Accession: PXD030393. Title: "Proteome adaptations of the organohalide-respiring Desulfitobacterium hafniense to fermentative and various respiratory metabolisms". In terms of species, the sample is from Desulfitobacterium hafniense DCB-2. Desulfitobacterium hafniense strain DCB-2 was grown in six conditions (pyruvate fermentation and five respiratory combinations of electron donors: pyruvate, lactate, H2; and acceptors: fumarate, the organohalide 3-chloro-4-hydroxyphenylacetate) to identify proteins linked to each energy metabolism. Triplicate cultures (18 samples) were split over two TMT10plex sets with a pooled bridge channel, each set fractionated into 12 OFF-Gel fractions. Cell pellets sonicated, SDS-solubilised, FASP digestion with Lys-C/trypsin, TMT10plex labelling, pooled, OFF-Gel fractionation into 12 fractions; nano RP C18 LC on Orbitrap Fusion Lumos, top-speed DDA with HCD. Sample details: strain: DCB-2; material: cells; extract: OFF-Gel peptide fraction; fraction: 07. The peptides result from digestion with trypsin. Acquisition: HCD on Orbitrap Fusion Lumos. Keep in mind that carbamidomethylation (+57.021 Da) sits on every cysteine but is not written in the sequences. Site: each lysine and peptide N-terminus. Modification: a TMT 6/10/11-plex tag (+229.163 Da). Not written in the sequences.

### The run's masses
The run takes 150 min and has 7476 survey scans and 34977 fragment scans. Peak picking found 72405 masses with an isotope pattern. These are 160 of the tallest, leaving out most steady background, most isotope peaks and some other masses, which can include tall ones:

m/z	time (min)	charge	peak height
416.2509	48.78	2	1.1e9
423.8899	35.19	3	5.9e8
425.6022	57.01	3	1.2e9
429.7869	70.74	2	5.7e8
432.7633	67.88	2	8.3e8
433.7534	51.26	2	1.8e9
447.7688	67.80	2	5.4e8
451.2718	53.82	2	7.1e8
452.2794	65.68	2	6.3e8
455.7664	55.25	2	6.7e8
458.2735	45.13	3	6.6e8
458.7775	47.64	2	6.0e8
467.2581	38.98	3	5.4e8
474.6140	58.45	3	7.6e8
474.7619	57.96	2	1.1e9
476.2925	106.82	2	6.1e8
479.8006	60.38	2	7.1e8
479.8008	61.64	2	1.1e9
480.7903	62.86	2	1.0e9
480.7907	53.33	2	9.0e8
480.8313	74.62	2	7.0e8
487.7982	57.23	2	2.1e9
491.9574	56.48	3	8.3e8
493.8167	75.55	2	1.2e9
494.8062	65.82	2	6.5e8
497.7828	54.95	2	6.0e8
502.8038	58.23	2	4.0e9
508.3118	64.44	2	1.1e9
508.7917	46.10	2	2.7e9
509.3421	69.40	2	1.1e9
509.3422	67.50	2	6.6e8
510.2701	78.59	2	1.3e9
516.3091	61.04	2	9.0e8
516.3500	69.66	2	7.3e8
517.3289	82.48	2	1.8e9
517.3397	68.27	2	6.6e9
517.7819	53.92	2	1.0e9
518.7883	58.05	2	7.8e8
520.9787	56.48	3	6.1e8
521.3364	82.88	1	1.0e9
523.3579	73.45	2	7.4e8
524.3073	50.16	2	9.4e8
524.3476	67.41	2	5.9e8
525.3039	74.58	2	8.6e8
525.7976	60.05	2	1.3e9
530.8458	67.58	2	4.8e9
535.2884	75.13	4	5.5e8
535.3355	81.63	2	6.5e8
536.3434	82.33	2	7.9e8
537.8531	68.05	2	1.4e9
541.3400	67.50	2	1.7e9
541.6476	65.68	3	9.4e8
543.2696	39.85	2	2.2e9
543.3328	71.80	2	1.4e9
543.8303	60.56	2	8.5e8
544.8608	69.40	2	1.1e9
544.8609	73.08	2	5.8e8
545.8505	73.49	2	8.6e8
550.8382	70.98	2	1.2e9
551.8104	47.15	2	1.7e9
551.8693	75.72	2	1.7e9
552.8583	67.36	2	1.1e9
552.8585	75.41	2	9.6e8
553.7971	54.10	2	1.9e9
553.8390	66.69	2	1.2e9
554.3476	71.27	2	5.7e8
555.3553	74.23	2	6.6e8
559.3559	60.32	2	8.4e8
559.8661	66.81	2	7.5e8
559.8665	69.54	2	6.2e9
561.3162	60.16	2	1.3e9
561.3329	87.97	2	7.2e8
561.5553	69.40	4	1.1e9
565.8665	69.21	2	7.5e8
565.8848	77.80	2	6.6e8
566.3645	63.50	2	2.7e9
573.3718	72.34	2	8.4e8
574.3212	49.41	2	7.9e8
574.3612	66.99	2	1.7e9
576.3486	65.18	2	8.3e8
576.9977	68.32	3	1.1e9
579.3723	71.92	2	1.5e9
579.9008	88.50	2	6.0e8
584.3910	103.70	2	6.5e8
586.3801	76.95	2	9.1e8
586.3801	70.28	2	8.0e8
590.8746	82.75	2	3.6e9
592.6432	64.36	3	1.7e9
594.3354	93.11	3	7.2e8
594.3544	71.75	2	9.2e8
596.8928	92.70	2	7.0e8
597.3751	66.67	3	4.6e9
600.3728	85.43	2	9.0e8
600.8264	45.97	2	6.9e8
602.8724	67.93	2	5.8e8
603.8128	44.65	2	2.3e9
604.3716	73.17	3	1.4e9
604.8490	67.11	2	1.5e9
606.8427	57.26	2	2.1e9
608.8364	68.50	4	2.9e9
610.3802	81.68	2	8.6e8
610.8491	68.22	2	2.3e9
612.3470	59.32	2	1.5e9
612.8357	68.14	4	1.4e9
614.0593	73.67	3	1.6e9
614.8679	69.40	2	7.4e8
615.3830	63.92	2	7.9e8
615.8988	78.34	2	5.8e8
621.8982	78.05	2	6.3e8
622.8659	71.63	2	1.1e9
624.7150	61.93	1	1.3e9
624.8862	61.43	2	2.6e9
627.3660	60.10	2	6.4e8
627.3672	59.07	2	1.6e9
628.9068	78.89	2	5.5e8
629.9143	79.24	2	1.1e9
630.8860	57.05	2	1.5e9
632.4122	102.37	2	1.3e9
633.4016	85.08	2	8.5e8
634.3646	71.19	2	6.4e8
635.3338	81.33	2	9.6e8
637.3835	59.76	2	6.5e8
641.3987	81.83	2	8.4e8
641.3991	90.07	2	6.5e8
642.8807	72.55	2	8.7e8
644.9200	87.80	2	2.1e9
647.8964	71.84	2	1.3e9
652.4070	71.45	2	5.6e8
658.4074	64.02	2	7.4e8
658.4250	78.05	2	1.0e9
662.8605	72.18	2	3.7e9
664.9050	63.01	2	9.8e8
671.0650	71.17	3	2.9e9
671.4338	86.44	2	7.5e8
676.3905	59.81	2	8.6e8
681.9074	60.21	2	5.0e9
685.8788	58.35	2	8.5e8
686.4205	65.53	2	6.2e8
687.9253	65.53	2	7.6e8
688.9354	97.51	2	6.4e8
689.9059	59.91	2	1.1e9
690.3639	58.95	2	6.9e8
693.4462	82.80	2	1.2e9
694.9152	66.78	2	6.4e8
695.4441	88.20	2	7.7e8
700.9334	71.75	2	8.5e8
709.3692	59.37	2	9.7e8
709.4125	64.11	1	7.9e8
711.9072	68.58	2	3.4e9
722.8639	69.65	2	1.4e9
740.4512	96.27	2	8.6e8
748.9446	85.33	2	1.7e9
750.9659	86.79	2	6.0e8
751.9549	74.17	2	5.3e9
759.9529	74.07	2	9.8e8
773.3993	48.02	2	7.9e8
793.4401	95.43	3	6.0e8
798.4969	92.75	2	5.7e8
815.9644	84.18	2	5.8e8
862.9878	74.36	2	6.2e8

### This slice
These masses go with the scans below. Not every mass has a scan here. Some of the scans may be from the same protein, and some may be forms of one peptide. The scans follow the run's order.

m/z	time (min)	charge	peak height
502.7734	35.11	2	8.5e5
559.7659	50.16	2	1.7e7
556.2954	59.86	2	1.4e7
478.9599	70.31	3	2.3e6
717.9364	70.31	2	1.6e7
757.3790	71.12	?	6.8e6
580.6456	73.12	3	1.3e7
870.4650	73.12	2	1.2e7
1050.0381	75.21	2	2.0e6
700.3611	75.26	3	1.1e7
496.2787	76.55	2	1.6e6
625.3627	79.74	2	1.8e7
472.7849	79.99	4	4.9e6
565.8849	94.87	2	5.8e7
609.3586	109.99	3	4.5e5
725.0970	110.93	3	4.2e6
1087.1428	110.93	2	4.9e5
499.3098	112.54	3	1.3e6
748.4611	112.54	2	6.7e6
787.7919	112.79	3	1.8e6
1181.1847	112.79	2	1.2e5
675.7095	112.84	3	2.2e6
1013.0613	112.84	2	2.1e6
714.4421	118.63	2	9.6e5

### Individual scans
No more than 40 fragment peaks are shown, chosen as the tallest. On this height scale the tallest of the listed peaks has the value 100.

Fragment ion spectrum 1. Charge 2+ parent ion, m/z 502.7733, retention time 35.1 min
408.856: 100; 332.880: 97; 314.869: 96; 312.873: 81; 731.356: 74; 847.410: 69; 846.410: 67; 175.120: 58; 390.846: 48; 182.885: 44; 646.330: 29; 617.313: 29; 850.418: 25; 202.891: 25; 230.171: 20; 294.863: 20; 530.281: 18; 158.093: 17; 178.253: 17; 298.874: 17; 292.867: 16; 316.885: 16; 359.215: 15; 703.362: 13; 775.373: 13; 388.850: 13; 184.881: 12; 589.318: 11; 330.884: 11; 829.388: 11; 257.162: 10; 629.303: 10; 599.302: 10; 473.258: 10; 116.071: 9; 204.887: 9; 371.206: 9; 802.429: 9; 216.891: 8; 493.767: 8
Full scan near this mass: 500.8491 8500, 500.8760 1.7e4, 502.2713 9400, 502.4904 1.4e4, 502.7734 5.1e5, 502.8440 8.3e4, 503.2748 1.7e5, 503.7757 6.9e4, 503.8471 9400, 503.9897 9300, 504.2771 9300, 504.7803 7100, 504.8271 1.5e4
Explained peaks:
- y1, 175.120
- y6, 646.330
- b1, 359.215
- b2, 473.258
- b3, 530.281
- b4, 617.313
- b5, 731.356
- y1-NH3, 158.093
- y2-NH3, 257.162
- y3-NH3, 371.206
- y6-NH3, 629.303
- b4-H2O, 599.302
- a4, 589.318
- a5, 703.362
- precursor-H2O++, 493.767
- whole tag, 230.171
Likeliest peptide: ENGSNVR, 99%

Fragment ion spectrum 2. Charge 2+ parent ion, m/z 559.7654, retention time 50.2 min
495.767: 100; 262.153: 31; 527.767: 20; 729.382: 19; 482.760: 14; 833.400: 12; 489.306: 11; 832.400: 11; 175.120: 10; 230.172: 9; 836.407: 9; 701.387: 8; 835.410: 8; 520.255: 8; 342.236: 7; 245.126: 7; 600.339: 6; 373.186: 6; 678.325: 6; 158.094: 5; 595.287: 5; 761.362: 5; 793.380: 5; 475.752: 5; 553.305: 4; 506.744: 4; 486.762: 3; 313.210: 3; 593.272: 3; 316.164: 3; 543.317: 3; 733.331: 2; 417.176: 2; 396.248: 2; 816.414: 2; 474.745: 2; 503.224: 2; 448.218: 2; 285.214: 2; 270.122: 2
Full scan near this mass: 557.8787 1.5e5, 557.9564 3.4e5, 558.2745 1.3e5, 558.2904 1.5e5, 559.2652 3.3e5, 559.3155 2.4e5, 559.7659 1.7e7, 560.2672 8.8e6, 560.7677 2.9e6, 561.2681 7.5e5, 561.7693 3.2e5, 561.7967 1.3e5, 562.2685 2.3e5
Explained peaks:
- y1, 175.120
- y2, 262.153
- y4, 448.218
- y5, 595.287
- y1-NH3, 158.094
- y2-NH3, 245.126
- y3-H2O, 373.186
- y6-CH4SO, 678.325
- b5-CH4SO, 793.380
- precursor-CH4SO++, 527.767
- whole tag, 230.172
Likeliest peptide: M[+15.9949]M[+15.9949]FGESR, 99%

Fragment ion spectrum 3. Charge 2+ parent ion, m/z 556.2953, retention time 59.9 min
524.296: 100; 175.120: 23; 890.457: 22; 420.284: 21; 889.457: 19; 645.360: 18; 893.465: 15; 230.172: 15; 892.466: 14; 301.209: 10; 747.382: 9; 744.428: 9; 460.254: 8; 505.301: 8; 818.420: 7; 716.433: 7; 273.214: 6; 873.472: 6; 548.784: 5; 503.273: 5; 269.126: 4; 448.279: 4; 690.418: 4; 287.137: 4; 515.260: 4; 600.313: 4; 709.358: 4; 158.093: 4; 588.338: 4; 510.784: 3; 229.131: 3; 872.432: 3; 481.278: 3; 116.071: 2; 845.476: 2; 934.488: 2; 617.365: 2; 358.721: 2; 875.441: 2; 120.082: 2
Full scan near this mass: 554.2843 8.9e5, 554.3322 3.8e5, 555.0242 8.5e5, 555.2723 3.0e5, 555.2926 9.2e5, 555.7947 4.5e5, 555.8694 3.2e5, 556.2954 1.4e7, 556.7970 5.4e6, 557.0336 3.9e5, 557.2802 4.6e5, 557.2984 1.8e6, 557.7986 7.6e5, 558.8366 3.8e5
Explained peaks:
- y1, 175.120
- y4, 460.254
- b1, 301.209
- b2, 448.279
- b3, 505.301
- b5, 709.358
- y1-NH3, 158.093
- y2-NH3, 287.137
- y6-CH4SO, 600.313
- y7-CH4SO, 747.382
- b4-CH4SO, 588.338
- b5-CH4SO, 645.360
- b6-CH4SO, 744.428
- b7-CH4SO, 873.472
- a1, 273.214
- a2, 420.284
- precursor-CH4SO++, 524.296
- imm(F), 120.082
- whole tag, 230.172
Likeliest peptide: AFGM[+15.9949]GVER, 99%

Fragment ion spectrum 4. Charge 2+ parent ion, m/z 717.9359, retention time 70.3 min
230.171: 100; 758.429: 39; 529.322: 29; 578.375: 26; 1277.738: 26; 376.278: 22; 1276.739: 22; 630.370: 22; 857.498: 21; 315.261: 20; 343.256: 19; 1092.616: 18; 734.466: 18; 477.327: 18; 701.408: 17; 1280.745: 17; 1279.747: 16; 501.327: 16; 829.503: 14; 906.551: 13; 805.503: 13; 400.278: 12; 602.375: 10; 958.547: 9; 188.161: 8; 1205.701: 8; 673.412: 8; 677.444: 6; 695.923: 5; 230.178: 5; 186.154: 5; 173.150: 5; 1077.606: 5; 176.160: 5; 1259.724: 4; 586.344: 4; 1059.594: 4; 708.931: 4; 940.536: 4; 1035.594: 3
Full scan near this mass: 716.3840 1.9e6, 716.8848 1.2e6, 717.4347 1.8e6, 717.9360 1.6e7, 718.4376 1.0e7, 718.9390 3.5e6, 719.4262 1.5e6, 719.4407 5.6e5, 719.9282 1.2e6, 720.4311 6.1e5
Explained peaks:
- y1, 376.278
- y2, 477.327
- y3, 578.375
- y4, 677.444
- y5, 734.466
- y6, 805.503
- y7, 906.551
- y8, 1035.594
- y9, 1092.616
- b1, 343.256
- b2, 400.278
- b3, 529.322
- b4, 630.370
- b5, 701.408
- b6, 758.429
- b7, 857.498
- b8, 958.547
- b9, 1059.594
- b8-H2O, 940.536
- a1, 315.261
- a3, 501.327
- a4, 602.375
- a5, 673.412
- a7, 829.503
- precursor-H2O++, 708.931
- whole tag, 230.171
Likeliest peptide: LGETAGVTTK, 99%

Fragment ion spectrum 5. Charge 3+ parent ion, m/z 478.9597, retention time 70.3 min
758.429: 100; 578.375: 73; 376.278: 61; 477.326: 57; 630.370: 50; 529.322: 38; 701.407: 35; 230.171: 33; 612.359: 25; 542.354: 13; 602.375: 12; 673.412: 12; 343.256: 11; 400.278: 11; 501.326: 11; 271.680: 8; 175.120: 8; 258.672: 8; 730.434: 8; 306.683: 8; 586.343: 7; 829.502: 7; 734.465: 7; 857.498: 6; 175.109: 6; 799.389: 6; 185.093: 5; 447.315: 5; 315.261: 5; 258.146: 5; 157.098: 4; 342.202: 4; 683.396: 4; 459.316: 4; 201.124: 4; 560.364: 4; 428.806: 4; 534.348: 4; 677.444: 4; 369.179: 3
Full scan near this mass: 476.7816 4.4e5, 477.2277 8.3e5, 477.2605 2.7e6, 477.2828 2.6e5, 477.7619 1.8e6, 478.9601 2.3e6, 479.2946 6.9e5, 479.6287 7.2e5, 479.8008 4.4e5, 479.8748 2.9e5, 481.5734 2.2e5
Same neutral mass as scan 4, at another charge and at about the same time. Recurring here: scan 4's b5, b6, b7, y1, y2, y3, y4 and y5.
Explained peaks:
- y1, 376.278
- y2, 477.326
- y3, 578.375
- y4, 677.444
- y5, 734.465
- b1, 343.256
- b2, 400.278
- b3, 529.322
- b4, 630.370
- b5, 701.407
- b6, 758.429
- b7, 857.498
- y2-H2O, 459.316
- y3-H2O, 560.364
- b4-H2O, 612.359
- b5-H2O, 683.396
- a1, 315.261
- a3, 501.326
- a4, 602.375
- a5, 673.412
- a6, 730.434
- a7, 829.502
- internal GV, 157.098
- internal VT, 201.124
- internal GVT, 258.146
- whole tag, 230.171
Likeliest peptide: LGETAGVTTK, 99%

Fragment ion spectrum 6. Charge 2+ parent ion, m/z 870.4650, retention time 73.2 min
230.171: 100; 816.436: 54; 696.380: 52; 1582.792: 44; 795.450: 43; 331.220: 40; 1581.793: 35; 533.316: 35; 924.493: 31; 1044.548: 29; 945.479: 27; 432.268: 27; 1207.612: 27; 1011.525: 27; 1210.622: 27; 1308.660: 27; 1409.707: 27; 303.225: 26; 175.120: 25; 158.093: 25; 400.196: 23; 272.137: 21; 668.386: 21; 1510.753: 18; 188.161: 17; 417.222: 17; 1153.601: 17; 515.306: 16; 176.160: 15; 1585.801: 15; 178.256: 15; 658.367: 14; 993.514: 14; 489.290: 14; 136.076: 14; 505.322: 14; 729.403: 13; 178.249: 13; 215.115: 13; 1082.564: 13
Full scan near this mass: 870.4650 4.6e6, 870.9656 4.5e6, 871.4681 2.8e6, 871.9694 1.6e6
Explained peaks:
- y1, 175.120
- y5, 417.222
- y8, 658.367
- y9, 729.403
- y10, 816.436
- y11, 945.479
- y12, 1044.548
- y13, 1207.612
- y14, 1308.660
- y15, 1409.707
- b1, 331.220
- b2, 432.268
- b3, 533.316
- b4, 696.380
- b5, 795.450
- b6, 924.493
- b7, 1011.525
- b8, 1082.564
- b9, 1153.601
- b10, 1210.622
- y1-NH3, 158.093
- y2-NH3, 215.115
- y3-NH3, 272.137
- y5-NH3, 400.196
- b3-H2O, 515.306
- b7-H2O, 993.514
- a1, 303.225
- a3, 505.322
- a4, 668.386
- imm(Y), 136.076
- whole tag, 230.171
Likeliest peptide: TTTYVESAAGIGAGGR, 99%

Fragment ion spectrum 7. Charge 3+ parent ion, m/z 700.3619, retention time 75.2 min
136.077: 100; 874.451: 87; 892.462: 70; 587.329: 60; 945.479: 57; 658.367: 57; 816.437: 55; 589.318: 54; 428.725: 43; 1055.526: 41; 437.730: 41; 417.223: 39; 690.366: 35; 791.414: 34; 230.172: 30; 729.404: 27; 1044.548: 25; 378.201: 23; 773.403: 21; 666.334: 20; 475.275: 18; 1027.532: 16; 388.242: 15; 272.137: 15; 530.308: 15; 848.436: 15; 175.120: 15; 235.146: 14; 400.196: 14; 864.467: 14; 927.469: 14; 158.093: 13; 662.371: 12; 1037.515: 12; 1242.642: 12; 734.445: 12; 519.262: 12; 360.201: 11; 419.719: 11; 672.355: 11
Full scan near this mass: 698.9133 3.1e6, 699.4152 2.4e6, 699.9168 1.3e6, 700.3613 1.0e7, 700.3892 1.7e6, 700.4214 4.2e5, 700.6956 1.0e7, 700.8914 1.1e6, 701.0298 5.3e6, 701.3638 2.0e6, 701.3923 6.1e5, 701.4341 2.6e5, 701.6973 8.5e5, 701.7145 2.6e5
Relative to scan 6, the neutral mass is about 359.15 Da heavier. The peaks in common include scan 6's y1, y5, y8, y9, y10, y11 and y12. Shifted by that mass: scan 6's b1 to 690.366 (b5 here), b2 to 791.414 (b6 here), b3 to 892.462 (b7 here), b4 to 1055.526 (b8 here).
Explained peaks:
- y1, 175.120
- y4, 360.201
- y5, 417.223
- y6, 530.308
- y7, 587.329
- y8, 658.367
- y9, 729.404
- y10, 816.437
- y11, 945.479
- y12, 1044.548
- b2, 388.242
- b3, 475.275
- b4, 589.318
- b5, 690.366
- b6, 791.414
- b7, 892.462
- b8, 1055.526
- y1-NH3, 158.093
- y3-NH3, 272.137
- y5-NH3, 400.196
- y11-H2O, 927.469
- y12-NH3, 1027.532
- b5-H2O, 672.355
- b6-H2O, 773.403
- b7-H2O, 874.451
- b8-H2O, 1037.515
- a5, 662.371
- a7, 864.467
- imm(Y), 136.077
- whole tag, 230.172
Likeliest peptide: GTSNTTTYVESAAGIGAGGR, 99%

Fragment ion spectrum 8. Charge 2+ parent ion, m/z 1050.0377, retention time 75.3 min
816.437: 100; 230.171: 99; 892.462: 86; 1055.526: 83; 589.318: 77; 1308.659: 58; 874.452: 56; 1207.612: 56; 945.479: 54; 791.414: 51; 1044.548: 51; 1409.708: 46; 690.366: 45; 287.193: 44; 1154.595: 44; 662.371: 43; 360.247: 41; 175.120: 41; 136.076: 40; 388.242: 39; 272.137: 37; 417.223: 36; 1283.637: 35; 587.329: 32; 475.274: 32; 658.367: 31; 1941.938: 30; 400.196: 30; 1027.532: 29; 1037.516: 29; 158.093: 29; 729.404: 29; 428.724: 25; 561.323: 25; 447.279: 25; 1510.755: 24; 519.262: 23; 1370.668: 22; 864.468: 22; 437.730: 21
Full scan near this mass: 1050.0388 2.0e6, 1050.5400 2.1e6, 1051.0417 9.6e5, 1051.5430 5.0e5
Same neutral mass as scan 7, at another charge and at about the same time. Recurring here: scan 7's y1, y5, y7, y8, y9, y10, y11 and y12.
Explained peaks:
- y1, 175.120
- y5, 417.223
- y7, 587.329
- y8, 658.367
- y9, 729.404
- y10, 816.437
- y11, 945.479
- y12, 1044.548
- y13, 1207.612
- y14, 1308.659
- y15, 1409.708
- y16, 1510.755
- b1, 287.193
- b2, 388.242
- b3, 475.274
- b4, 589.318
- b5, 690.366
- b6, 791.414
- b7, 892.462
- b8, 1055.526
- b9, 1154.595
- b10, 1283.637
- b11, 1370.668
- y1-NH3, 158.093
- y3-NH3, 272.137
- y5-NH3, 400.196
- b7-H2O, 874.452
- b8-H2O, 1037.516
- a2, 360.247
- a3, 447.279
- a4, 561.323
- a5, 662.371
- a7, 864.468
- a8, 1027.532
- imm(Y), 136.076
- whole tag, 230.171
Likeliest peptide: GTSNTTTYVESAAGIGAGGR, 99%

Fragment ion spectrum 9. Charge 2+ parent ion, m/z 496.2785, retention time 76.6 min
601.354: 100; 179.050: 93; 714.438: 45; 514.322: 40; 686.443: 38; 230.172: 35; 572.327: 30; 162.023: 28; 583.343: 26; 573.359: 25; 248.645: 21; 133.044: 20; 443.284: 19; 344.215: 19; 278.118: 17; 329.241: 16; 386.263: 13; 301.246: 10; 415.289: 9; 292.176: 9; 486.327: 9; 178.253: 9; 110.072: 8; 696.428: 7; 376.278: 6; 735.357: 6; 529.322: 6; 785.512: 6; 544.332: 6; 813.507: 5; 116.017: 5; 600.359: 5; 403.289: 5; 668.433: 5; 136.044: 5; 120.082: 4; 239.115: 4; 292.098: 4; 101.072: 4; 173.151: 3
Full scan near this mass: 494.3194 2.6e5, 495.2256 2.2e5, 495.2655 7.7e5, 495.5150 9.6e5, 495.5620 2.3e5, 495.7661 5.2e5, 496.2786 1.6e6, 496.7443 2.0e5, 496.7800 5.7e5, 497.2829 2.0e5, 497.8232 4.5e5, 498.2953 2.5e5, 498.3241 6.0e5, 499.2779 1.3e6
Explained peaks:
- y1, 179.050
- y2, 278.118
- b1, 329.241
- b2, 386.263
- b3, 514.322
- b4, 601.354
- b5, 714.438
- b6, 813.507
- b4-H2O, 583.343
- b5-H2O, 696.428
- a1, 301.246
- a3, 486.327
- a4, 573.359
- a5, 686.443
- a6, 785.512
- imm(Q), 101.072
- imm(C(cam)), 133.044
- whole tag, 230.172
Likeliest peptide: VGQSLVC, 98%

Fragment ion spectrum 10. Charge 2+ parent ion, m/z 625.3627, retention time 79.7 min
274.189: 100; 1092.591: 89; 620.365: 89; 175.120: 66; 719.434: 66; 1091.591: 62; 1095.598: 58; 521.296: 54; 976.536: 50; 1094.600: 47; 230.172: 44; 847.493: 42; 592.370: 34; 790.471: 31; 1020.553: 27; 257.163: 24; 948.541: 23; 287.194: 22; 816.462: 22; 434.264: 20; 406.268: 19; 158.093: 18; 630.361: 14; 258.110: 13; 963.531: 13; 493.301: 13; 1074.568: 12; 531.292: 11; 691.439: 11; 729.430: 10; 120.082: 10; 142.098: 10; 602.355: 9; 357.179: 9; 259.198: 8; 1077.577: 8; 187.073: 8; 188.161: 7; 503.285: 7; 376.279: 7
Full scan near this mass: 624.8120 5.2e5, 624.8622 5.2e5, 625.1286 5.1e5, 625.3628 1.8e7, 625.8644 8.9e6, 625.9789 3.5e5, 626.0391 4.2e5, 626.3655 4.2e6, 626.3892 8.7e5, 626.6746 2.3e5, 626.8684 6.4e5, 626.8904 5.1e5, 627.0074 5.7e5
Explained peaks:
- y1, 175.120
- y2, 274.189
- y5, 531.292
- y6, 630.361
- y7, 729.430
- y8, 816.462
- y9, 963.531
- b1, 287.194
- b2, 434.264
- b3, 521.296
- b4, 620.365
- b5, 719.434
- b6, 790.471
- b7, 847.493
- b8, 976.536
- y1-NH3, 158.093
- y2-NH3, 257.163
- b3-H2O, 503.285
- b4-H2O, 602.355
- a1, 259.198
- a2, 406.268
- a3, 493.301
- a4, 592.370
- a5, 691.439
- a8, 948.541
- internal GE, 187.073
- internal AGE, 258.110
- internal VAGE, 357.179
- imm(F), 120.082
- whole tag, 230.172
Likeliest peptide: GFSVVAGEVR, 99%

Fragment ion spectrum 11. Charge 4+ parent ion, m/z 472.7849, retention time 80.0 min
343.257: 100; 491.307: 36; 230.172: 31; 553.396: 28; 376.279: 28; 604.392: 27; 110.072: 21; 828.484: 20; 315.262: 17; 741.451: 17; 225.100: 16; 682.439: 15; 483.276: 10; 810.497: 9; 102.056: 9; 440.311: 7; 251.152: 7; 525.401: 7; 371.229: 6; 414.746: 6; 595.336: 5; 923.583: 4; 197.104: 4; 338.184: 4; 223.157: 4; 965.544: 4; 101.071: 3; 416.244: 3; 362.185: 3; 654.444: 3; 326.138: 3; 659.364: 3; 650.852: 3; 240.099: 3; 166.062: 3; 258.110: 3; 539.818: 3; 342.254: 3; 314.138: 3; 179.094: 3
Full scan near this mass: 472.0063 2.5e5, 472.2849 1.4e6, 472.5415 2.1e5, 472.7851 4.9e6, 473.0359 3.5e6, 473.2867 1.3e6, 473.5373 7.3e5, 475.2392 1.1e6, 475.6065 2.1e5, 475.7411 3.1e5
Explained peaks:
- y1, 376.279
- y2, 491.307
- y3, 604.392
- y4, 741.451
- y4++, 371.229
- y5, 828.484
- y5++, 414.746
- y6, 965.544
- y6++, 483.276
- y7++, 539.818
- b1, 343.257
- b2, 440.311
- b3, 553.396
- b4, 682.439
- b5, 810.497
- b6, 923.583
- y8-NH3++, 595.336
- y9-H2O++, 659.364
- a1, 315.262
- a3, 525.401
- a4, 654.444
- internal HS-CO, 197.104
- internal IH-CO, 223.157
- internal HS, 225.100
- internal EQ-H2O, 240.099
- internal IH, 251.152
- internal EQ, 258.110
- internal IHS, 338.184
- imm(Q), 101.071
- imm(E), 102.056
- imm(H), 110.072
- whole tag, 230.172
Likeliest peptide: IPLEQIHSHLDK, 99%

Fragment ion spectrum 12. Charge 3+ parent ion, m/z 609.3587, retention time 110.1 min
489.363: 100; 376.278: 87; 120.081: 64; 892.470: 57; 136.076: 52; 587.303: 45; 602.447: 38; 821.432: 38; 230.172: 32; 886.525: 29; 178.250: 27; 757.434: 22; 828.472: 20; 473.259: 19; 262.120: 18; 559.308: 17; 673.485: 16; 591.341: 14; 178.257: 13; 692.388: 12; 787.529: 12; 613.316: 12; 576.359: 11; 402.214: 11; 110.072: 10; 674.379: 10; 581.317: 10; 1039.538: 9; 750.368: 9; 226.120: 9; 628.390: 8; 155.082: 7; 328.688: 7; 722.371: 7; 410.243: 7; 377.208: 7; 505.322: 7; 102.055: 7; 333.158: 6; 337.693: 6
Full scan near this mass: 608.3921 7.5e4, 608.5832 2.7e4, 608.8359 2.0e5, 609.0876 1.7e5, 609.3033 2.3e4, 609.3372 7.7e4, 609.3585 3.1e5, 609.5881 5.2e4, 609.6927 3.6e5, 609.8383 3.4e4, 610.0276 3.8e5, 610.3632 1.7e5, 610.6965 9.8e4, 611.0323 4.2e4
Explained peaks:
- y1, 376.278
- y2, 489.363
- y3, 602.447
- y4, 673.485
- y5, 787.529
- b1, 377.208
- b3, 591.341
- b4, 692.388
- b5, 821.432
- b6, 892.470
- b7, 1039.538
- b4-CH4SO, 628.390
- b4-H2O, 674.379
- b5-CH4SO, 757.434
- b6-CH4SO, 828.472
- internal FN, 262.120
- internal AFN, 333.158
- imm(E), 102.055
- imm(F), 120.081
- whole tag, 230.172
Likeliest peptide: M[+15.9949]LTTEAFNALLK, 99%

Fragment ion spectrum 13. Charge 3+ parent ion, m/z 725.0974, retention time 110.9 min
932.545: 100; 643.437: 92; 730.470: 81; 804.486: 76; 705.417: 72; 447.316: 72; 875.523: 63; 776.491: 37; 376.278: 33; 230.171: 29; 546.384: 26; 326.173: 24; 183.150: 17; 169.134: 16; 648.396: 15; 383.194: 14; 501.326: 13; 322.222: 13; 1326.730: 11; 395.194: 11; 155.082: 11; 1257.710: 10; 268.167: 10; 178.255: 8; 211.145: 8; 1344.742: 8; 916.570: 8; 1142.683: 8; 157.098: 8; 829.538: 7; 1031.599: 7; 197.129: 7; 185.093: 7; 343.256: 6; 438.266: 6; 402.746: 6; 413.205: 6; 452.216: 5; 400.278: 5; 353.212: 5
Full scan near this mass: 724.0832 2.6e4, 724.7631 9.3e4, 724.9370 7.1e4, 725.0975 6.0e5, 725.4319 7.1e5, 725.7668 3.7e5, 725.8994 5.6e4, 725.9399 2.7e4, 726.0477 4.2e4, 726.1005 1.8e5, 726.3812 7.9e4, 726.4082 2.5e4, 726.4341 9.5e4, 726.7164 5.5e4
Explained peaks:
- y1, 376.278
- y2, 447.316
- y3, 546.384
- y4, 643.437
- y4++, 322.222
- y5, 730.470
- y6, 829.538
- y7, 916.570
- y8, 1031.599
- b1, 343.256
- b2, 400.278
- b3, 501.326
- b4, 648.396
- b5, 705.417
- b6, 804.486
- b7, 875.523
- b8, 932.545
- b10, 1142.683
- b11, 1257.710
- b12, 1344.742
- b12-H2O, 1326.730
- a6, 776.491
- internal GP, 155.082
- internal GV, 157.098
- internal PV-CO, 169.134
- internal PL-CO, 183.150
- internal SP, 185.093
- internal PV, 197.129
- internal PL, 211.145
- internal GPL, 268.167
- internal PLD, 326.173
- internal GPLD, 383.194
- internal PLDS, 413.205
- whole tag, 230.171
Likeliest peptide: LGTFGVAGPLDSVSPVAK, 99%

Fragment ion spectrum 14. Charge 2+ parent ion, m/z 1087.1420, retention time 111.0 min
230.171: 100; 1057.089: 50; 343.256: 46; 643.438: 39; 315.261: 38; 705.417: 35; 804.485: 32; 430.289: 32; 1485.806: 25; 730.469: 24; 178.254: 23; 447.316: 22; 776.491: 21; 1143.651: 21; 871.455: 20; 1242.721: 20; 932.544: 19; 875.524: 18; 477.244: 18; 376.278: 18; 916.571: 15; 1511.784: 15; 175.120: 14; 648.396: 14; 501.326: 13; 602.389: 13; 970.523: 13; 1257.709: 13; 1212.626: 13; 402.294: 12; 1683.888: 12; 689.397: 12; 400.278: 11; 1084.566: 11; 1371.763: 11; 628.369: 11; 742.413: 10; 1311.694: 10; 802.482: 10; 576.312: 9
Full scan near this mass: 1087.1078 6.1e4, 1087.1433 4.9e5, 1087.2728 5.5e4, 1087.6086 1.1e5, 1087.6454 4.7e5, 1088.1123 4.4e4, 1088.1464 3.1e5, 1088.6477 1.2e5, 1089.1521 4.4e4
The same neutral mass as scan 13, at another charge and at about the same time. Shared peaks include that scan's b7, b8, b11, y1, y2, y4, y5 and y7.
Explained peaks:
- y1, 376.278
- y2, 447.316
- y4, 643.438
- y5, 730.469
- y7, 916.571
- b1, 343.256
- b2, 400.278
- b3, 501.326
- b4, 648.396
- b5, 705.417
- b6, 804.485
- b7, 875.524
- b8, 932.544
- b11, 1257.709
- y2-NH3, 430.289
- a1, 315.261
- a6, 776.491
- whole tag, 230.171
Likeliest peptide: LGTFGVAGPLDSVSPVAK, 99%

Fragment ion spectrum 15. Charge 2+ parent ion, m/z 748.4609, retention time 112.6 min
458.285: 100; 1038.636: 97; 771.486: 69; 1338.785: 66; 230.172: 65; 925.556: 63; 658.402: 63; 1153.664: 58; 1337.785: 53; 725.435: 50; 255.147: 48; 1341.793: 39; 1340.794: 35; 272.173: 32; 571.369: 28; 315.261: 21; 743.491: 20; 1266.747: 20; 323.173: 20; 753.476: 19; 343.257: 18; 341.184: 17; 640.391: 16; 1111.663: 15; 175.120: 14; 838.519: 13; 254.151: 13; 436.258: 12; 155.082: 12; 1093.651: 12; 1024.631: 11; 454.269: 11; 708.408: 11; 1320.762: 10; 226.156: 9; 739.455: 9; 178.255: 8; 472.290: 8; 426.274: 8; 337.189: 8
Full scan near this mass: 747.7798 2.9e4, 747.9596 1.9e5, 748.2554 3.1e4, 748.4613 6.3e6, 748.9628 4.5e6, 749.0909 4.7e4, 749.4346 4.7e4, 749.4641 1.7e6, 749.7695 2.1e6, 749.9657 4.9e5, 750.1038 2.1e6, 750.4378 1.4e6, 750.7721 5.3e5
Explained peaks:
- y1, 175.120
- y2, 272.173
- y4, 472.290
- y7, 725.435
- y8, 838.519
- y10, 1038.636
- y11, 1153.664
- b1, 343.257
- b2, 458.285
- b3, 571.369
- b4, 658.402
- b5, 771.486
- b7, 925.556
- b8, 1024.631
- b9, 1111.663
- y2-NH3, 255.147
- y7-NH3, 708.408
- b4-H2O, 640.391
- b5-H2O, 753.476
- b9-H2O, 1093.651
- a1, 315.261
- a5, 743.491
- precursor-H2O++, 739.455
- internal PG, 155.082
- internal PGV, 254.151
- internal PGVS, 341.184
- internal PGVSL, 454.269
- whole tag, 230.172
Likeliest peptide: LDISLPGVSLPR, 99%

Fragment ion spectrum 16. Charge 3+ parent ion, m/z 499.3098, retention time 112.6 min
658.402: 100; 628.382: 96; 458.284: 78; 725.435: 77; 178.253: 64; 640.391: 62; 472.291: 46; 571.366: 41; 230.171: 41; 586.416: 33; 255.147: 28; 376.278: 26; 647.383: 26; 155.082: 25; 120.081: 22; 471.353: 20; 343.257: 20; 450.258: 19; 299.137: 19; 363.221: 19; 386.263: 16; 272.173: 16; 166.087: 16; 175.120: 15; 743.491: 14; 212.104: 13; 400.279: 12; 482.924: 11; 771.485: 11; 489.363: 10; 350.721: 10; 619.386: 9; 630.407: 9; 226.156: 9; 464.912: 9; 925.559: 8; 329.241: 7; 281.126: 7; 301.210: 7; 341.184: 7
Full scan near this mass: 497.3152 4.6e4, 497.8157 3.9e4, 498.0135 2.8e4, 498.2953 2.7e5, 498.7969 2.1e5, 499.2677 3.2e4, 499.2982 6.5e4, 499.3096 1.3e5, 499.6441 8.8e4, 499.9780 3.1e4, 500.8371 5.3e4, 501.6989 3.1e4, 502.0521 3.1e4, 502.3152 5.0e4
The same neutral mass as scan 15, in a different charge state and at about the same time. The peaks in common include scan 15's b3, b4, b5, b7, y1, y2, y4 and y7.
Explained peaks:
- y1, 175.120
- y2, 272.173
- y4, 472.291
- y6, 628.382
- y7, 725.435
- y7++, 363.221
- b1, 343.257
- b2, 458.284
- b3, 571.366
- b4, 658.402
- b5, 771.485
- b7, 925.559
- y2-NH3, 255.147
- b4-H2O, 640.391
- a4, 630.407
- a5, 743.491
- internal PG, 155.082
- internal PGVS, 341.184
- whole tag, 230.171
Likeliest peptide: LDISLPGVSLPR, 99%

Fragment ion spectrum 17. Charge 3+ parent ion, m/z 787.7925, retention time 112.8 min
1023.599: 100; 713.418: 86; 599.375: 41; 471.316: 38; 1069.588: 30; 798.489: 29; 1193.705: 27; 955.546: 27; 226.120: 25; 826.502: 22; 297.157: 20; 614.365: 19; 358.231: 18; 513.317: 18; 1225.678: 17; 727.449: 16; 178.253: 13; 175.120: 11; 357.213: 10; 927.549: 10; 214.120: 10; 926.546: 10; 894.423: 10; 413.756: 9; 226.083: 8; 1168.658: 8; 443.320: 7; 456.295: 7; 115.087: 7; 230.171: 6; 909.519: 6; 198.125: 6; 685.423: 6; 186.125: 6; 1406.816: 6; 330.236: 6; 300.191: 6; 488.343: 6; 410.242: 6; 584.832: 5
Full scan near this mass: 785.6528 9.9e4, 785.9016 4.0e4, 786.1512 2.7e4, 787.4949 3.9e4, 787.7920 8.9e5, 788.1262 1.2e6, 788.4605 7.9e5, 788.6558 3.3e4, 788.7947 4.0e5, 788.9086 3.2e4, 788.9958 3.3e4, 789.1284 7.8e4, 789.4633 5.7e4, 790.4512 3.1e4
Explained peaks:
- y1, 175.120
- y4, 456.295
- y5, 513.317
- y6, 614.365
- y7, 727.449
- y8, 798.489
- y9, 926.546
- y10, 1023.599
- y12, 1193.705
- y14, 1406.816
- b2, 358.231
- b3, 471.316
- b4, 599.375
- b5, 713.418
- b6, 826.502
- b7, 955.546
- b8, 1069.588
- b9, 1168.658
- b10, 1225.678
- y9-NH3, 909.519
- a2, 330.236
- a3, 443.320
- a5, 685.423
- a7, 927.549
- internal NV-CO, 186.125
- internal PQ-CO, 198.125
- internal NV, 214.120
- internal PQ, 226.120
- internal PQA, 297.157
- internal LPQA, 410.242
- whole tag, 230.171
Likeliest peptide: GALQNLENVGLPQALTGPIAR, 99%

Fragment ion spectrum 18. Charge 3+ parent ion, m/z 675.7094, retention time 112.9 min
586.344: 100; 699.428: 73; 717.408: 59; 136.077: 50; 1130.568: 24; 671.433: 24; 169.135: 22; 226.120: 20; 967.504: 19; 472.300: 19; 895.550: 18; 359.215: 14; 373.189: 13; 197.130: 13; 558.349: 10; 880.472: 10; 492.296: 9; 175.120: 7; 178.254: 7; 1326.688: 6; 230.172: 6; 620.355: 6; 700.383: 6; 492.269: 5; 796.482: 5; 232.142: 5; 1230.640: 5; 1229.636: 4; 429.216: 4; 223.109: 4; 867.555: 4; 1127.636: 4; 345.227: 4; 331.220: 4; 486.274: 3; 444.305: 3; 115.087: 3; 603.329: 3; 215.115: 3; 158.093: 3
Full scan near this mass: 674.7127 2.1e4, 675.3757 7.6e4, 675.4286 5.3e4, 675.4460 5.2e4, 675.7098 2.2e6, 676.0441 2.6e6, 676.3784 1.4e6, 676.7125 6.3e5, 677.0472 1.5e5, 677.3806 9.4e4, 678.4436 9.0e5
Explained peaks:
- y1, 175.120
- y2, 232.142
- y3, 345.227
- y4, 492.296
- y5, 620.355
- y6, 717.408
- y7, 880.472
- y8, 967.504
- y9, 1130.568
- y10, 1229.636
- y11, 1326.688
- b1, 359.215
- b2, 472.300
- b3, 586.344
- b4, 699.428
- b5, 796.482
- b6, 895.550
- y1-NH3, 158.093
- y2-NH3, 215.115
- y5-NH3, 603.329
- y6-NH3, 700.383
- b8-H2O, 1127.636
- a1, 331.220
- a2, 444.305
- a3, 558.349
- a4, 671.433
- a6, 867.555
- internal PV-CO, 169.135
- internal PV, 197.130
- internal PQ, 226.120
- internal PQF, 373.189
- internal PQFL, 486.274
- imm(Y), 136.077
- whole tag, 230.172
- y10 M+1, 1230.640
Likeliest peptide: ELNIPVYSYPQFLGR, 99%

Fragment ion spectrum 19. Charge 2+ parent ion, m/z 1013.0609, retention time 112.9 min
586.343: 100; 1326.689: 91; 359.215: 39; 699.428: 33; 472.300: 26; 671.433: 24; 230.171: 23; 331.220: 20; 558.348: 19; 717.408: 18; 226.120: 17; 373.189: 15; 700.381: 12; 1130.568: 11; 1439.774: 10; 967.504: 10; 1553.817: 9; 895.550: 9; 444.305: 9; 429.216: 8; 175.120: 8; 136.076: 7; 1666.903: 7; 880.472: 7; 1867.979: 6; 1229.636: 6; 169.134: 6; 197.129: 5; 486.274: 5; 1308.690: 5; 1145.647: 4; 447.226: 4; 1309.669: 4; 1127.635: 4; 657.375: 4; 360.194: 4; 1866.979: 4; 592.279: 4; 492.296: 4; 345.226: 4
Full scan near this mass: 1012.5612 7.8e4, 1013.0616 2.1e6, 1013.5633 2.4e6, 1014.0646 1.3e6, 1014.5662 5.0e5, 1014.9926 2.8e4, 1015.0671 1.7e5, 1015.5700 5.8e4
Same neutral mass as scan 18, in a different charge state and at about the same time. Recurring here: scan 18's y3, y4, y6, y7, y8, y9, y10 and y11.
Explained peaks:
- y1, 175.120
- y3, 345.226
- y4, 492.296
- y6, 717.408
- y7, 880.472
- y8, 967.504
- y9, 1130.568
- y10, 1229.636
- y11, 1326.689
- y12, 1439.774
- y13, 1553.817
- y14, 1666.903
- b1, 359.215
- b2, 472.300
- b3, 586.343
- b4, 699.428
- b6, 895.550
- b8, 1145.647
- y6-NH3, 700.381
- y11-NH3, 1309.669
- b8-H2O, 1127.635
- a1, 331.220
- a2, 444.305
- a3, 558.348
- a4, 671.433
- internal PV-CO, 169.134
- internal PV, 197.129
- internal PQ, 226.120
- internal PVY, 360.194
- internal PQF, 373.189
- internal PVYS, 447.226
- internal PQFL, 486.274
- imm(Y), 136.076
- whole tag, 230.171
Likeliest peptide: ELNIPVYSYPQFLGR, 99%

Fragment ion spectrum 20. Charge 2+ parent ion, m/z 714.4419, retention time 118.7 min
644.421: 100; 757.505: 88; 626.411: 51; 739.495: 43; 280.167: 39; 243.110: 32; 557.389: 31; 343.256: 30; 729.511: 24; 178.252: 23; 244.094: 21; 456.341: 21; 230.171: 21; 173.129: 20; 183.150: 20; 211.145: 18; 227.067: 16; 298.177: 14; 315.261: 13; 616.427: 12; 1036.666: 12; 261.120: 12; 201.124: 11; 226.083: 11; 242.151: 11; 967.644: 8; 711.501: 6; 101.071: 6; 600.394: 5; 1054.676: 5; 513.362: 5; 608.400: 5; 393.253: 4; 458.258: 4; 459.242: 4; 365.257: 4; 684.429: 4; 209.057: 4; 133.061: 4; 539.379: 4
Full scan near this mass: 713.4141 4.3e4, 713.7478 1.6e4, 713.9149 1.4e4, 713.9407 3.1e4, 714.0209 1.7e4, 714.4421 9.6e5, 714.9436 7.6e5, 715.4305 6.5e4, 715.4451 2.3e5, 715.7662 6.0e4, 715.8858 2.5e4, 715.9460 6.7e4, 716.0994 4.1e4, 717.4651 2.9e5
Explained peaks:
- y1, 133.061
- y2, 261.120
- b1, 343.256
- b2, 456.341
- b3, 557.389
- b4, 644.421
- b5, 757.505
- b7, 967.644
- b8, 1054.676
- y2-H2O, 243.110
- y2-NH3, 244.094
- b3-H2O, 539.379
- b4-H2O, 626.411
- b5-H2O, 739.495
- b8-H2O, 1036.666
- a1, 315.261
- a4, 616.427
- a5, 729.511
- internal SI-CO, 173.129
- internal IP-CO, 183.150
- internal SI, 201.124
- internal IP, 211.145
- internal LQ, 242.151
- internal SIP-H2O, 280.167
- internal SIP, 298.177
- imm(Q), 101.071
- whole tag, 230.171
Likeliest peptide: IITSIPLSLQN, 99%

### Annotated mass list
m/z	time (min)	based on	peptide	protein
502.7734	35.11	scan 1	ENGSNVR	Xanthine/uracil/vitamin C permease (B8FT66)
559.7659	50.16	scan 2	M[+15.9949]M[+15.9949]FGESR	pheS
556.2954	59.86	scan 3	AFGM[+15.9949]GVER	pheS
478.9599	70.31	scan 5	LGETAGVTTK	Pirin domain protein (B8FT20)
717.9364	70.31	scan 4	LGETAGVTTK	Pirin domain protein (B8FT20)
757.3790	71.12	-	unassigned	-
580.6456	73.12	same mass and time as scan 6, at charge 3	TTTYVESAAGIGAGGR	Xanthine/uracil/vitamin C permease (B8FT66)
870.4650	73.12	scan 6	TTTYVESAAGIGAGGR	Xanthine/uracil/vitamin C permease (B8FT66)
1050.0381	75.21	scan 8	GTSNTTTYVESAAGIGAGGR	Xanthine/uracil/vitamin C permease (B8FT66)
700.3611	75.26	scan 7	GTSNTTTYVESAAGIGAGGR	Xanthine/uracil/vitamin C permease (B8FT66)
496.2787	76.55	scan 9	VGQSLVC	murC
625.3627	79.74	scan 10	GFSVVAGEVR	Methyl-accepting chemotaxis sensory transducer (B8FT34)
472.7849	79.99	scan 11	IPLEQIHSHLDK	DNA-directed DNA polymerase (B8FY14)
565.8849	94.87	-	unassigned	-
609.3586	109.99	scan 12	M[+15.9949]LTTEAFNALLK	DNA-directed DNA polymerase (B8FY14)
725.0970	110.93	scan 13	LGTFGVAGPLDSVSPVAK	Methyl-accepting chemotaxis sensory transducer (B8FT34)
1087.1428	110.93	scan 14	LGTFGVAGPLDSVSPVAK	Methyl-accepting chemotaxis sensory transducer (B8FT34)
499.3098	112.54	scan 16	LDISLPGVSLPR	pheS
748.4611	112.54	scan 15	LDISLPGVSLPR	pheS
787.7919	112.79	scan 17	GALQNLENVGLPQALTGPIAR	NAD-dependent glycerol-3-phosphate dehydrogenase domain protein (B8FZD9)
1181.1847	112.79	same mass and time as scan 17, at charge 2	GALQNLENVGLPQALTGPIAR	NAD-dependent glycerol-3-phosphate dehydrogenase domain protein (B8FZD9)
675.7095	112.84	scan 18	ELNIPVYSYPQFLGR	murC
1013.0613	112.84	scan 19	ELNIPVYSYPQFLGR	murC
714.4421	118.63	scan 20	IITSIPLSLQN	Xanthine/uracil/vitamin C permease (B8FT66)

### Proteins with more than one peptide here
- Scans 1, 6, 7, 8 and 20: 4 peptides of Xanthine/uracil/vitamin C permease (Dhaf_4073, B8FT66). These scans cover residues 9-15, 122-132 and 334-353 of its 470 residues.
- Scans 2, 3, 15 and 16: 3 peptides of Phenylalanine--tRNA ligase alpha subunit (pheS, B8G0L8). These scans cover residues 93-104, 236-242 and 308-315 of its 340 residues.
- Scans 9, 18 and 19: 2 peptides of UDP-N-acetylmuramate--L-alanine ligase (murC, Q24ZG1). These scans cover residues 84-98 and 443-449 of its 449 residues.
- Scans 10, 13 and 14: 2 peptides of Methyl-accepting chemotaxis sensory transducer (Dhaf_4040, B8FT34). These scans cover residues 88-105 and 207-216 of its 285 residues.
- Scans 11 and 12: 2 peptides of DNA-directed DNA polymerase (Dhaf_0050, B8FY14). These scans cover residues 130-141 and 178-189 of its 554 residues.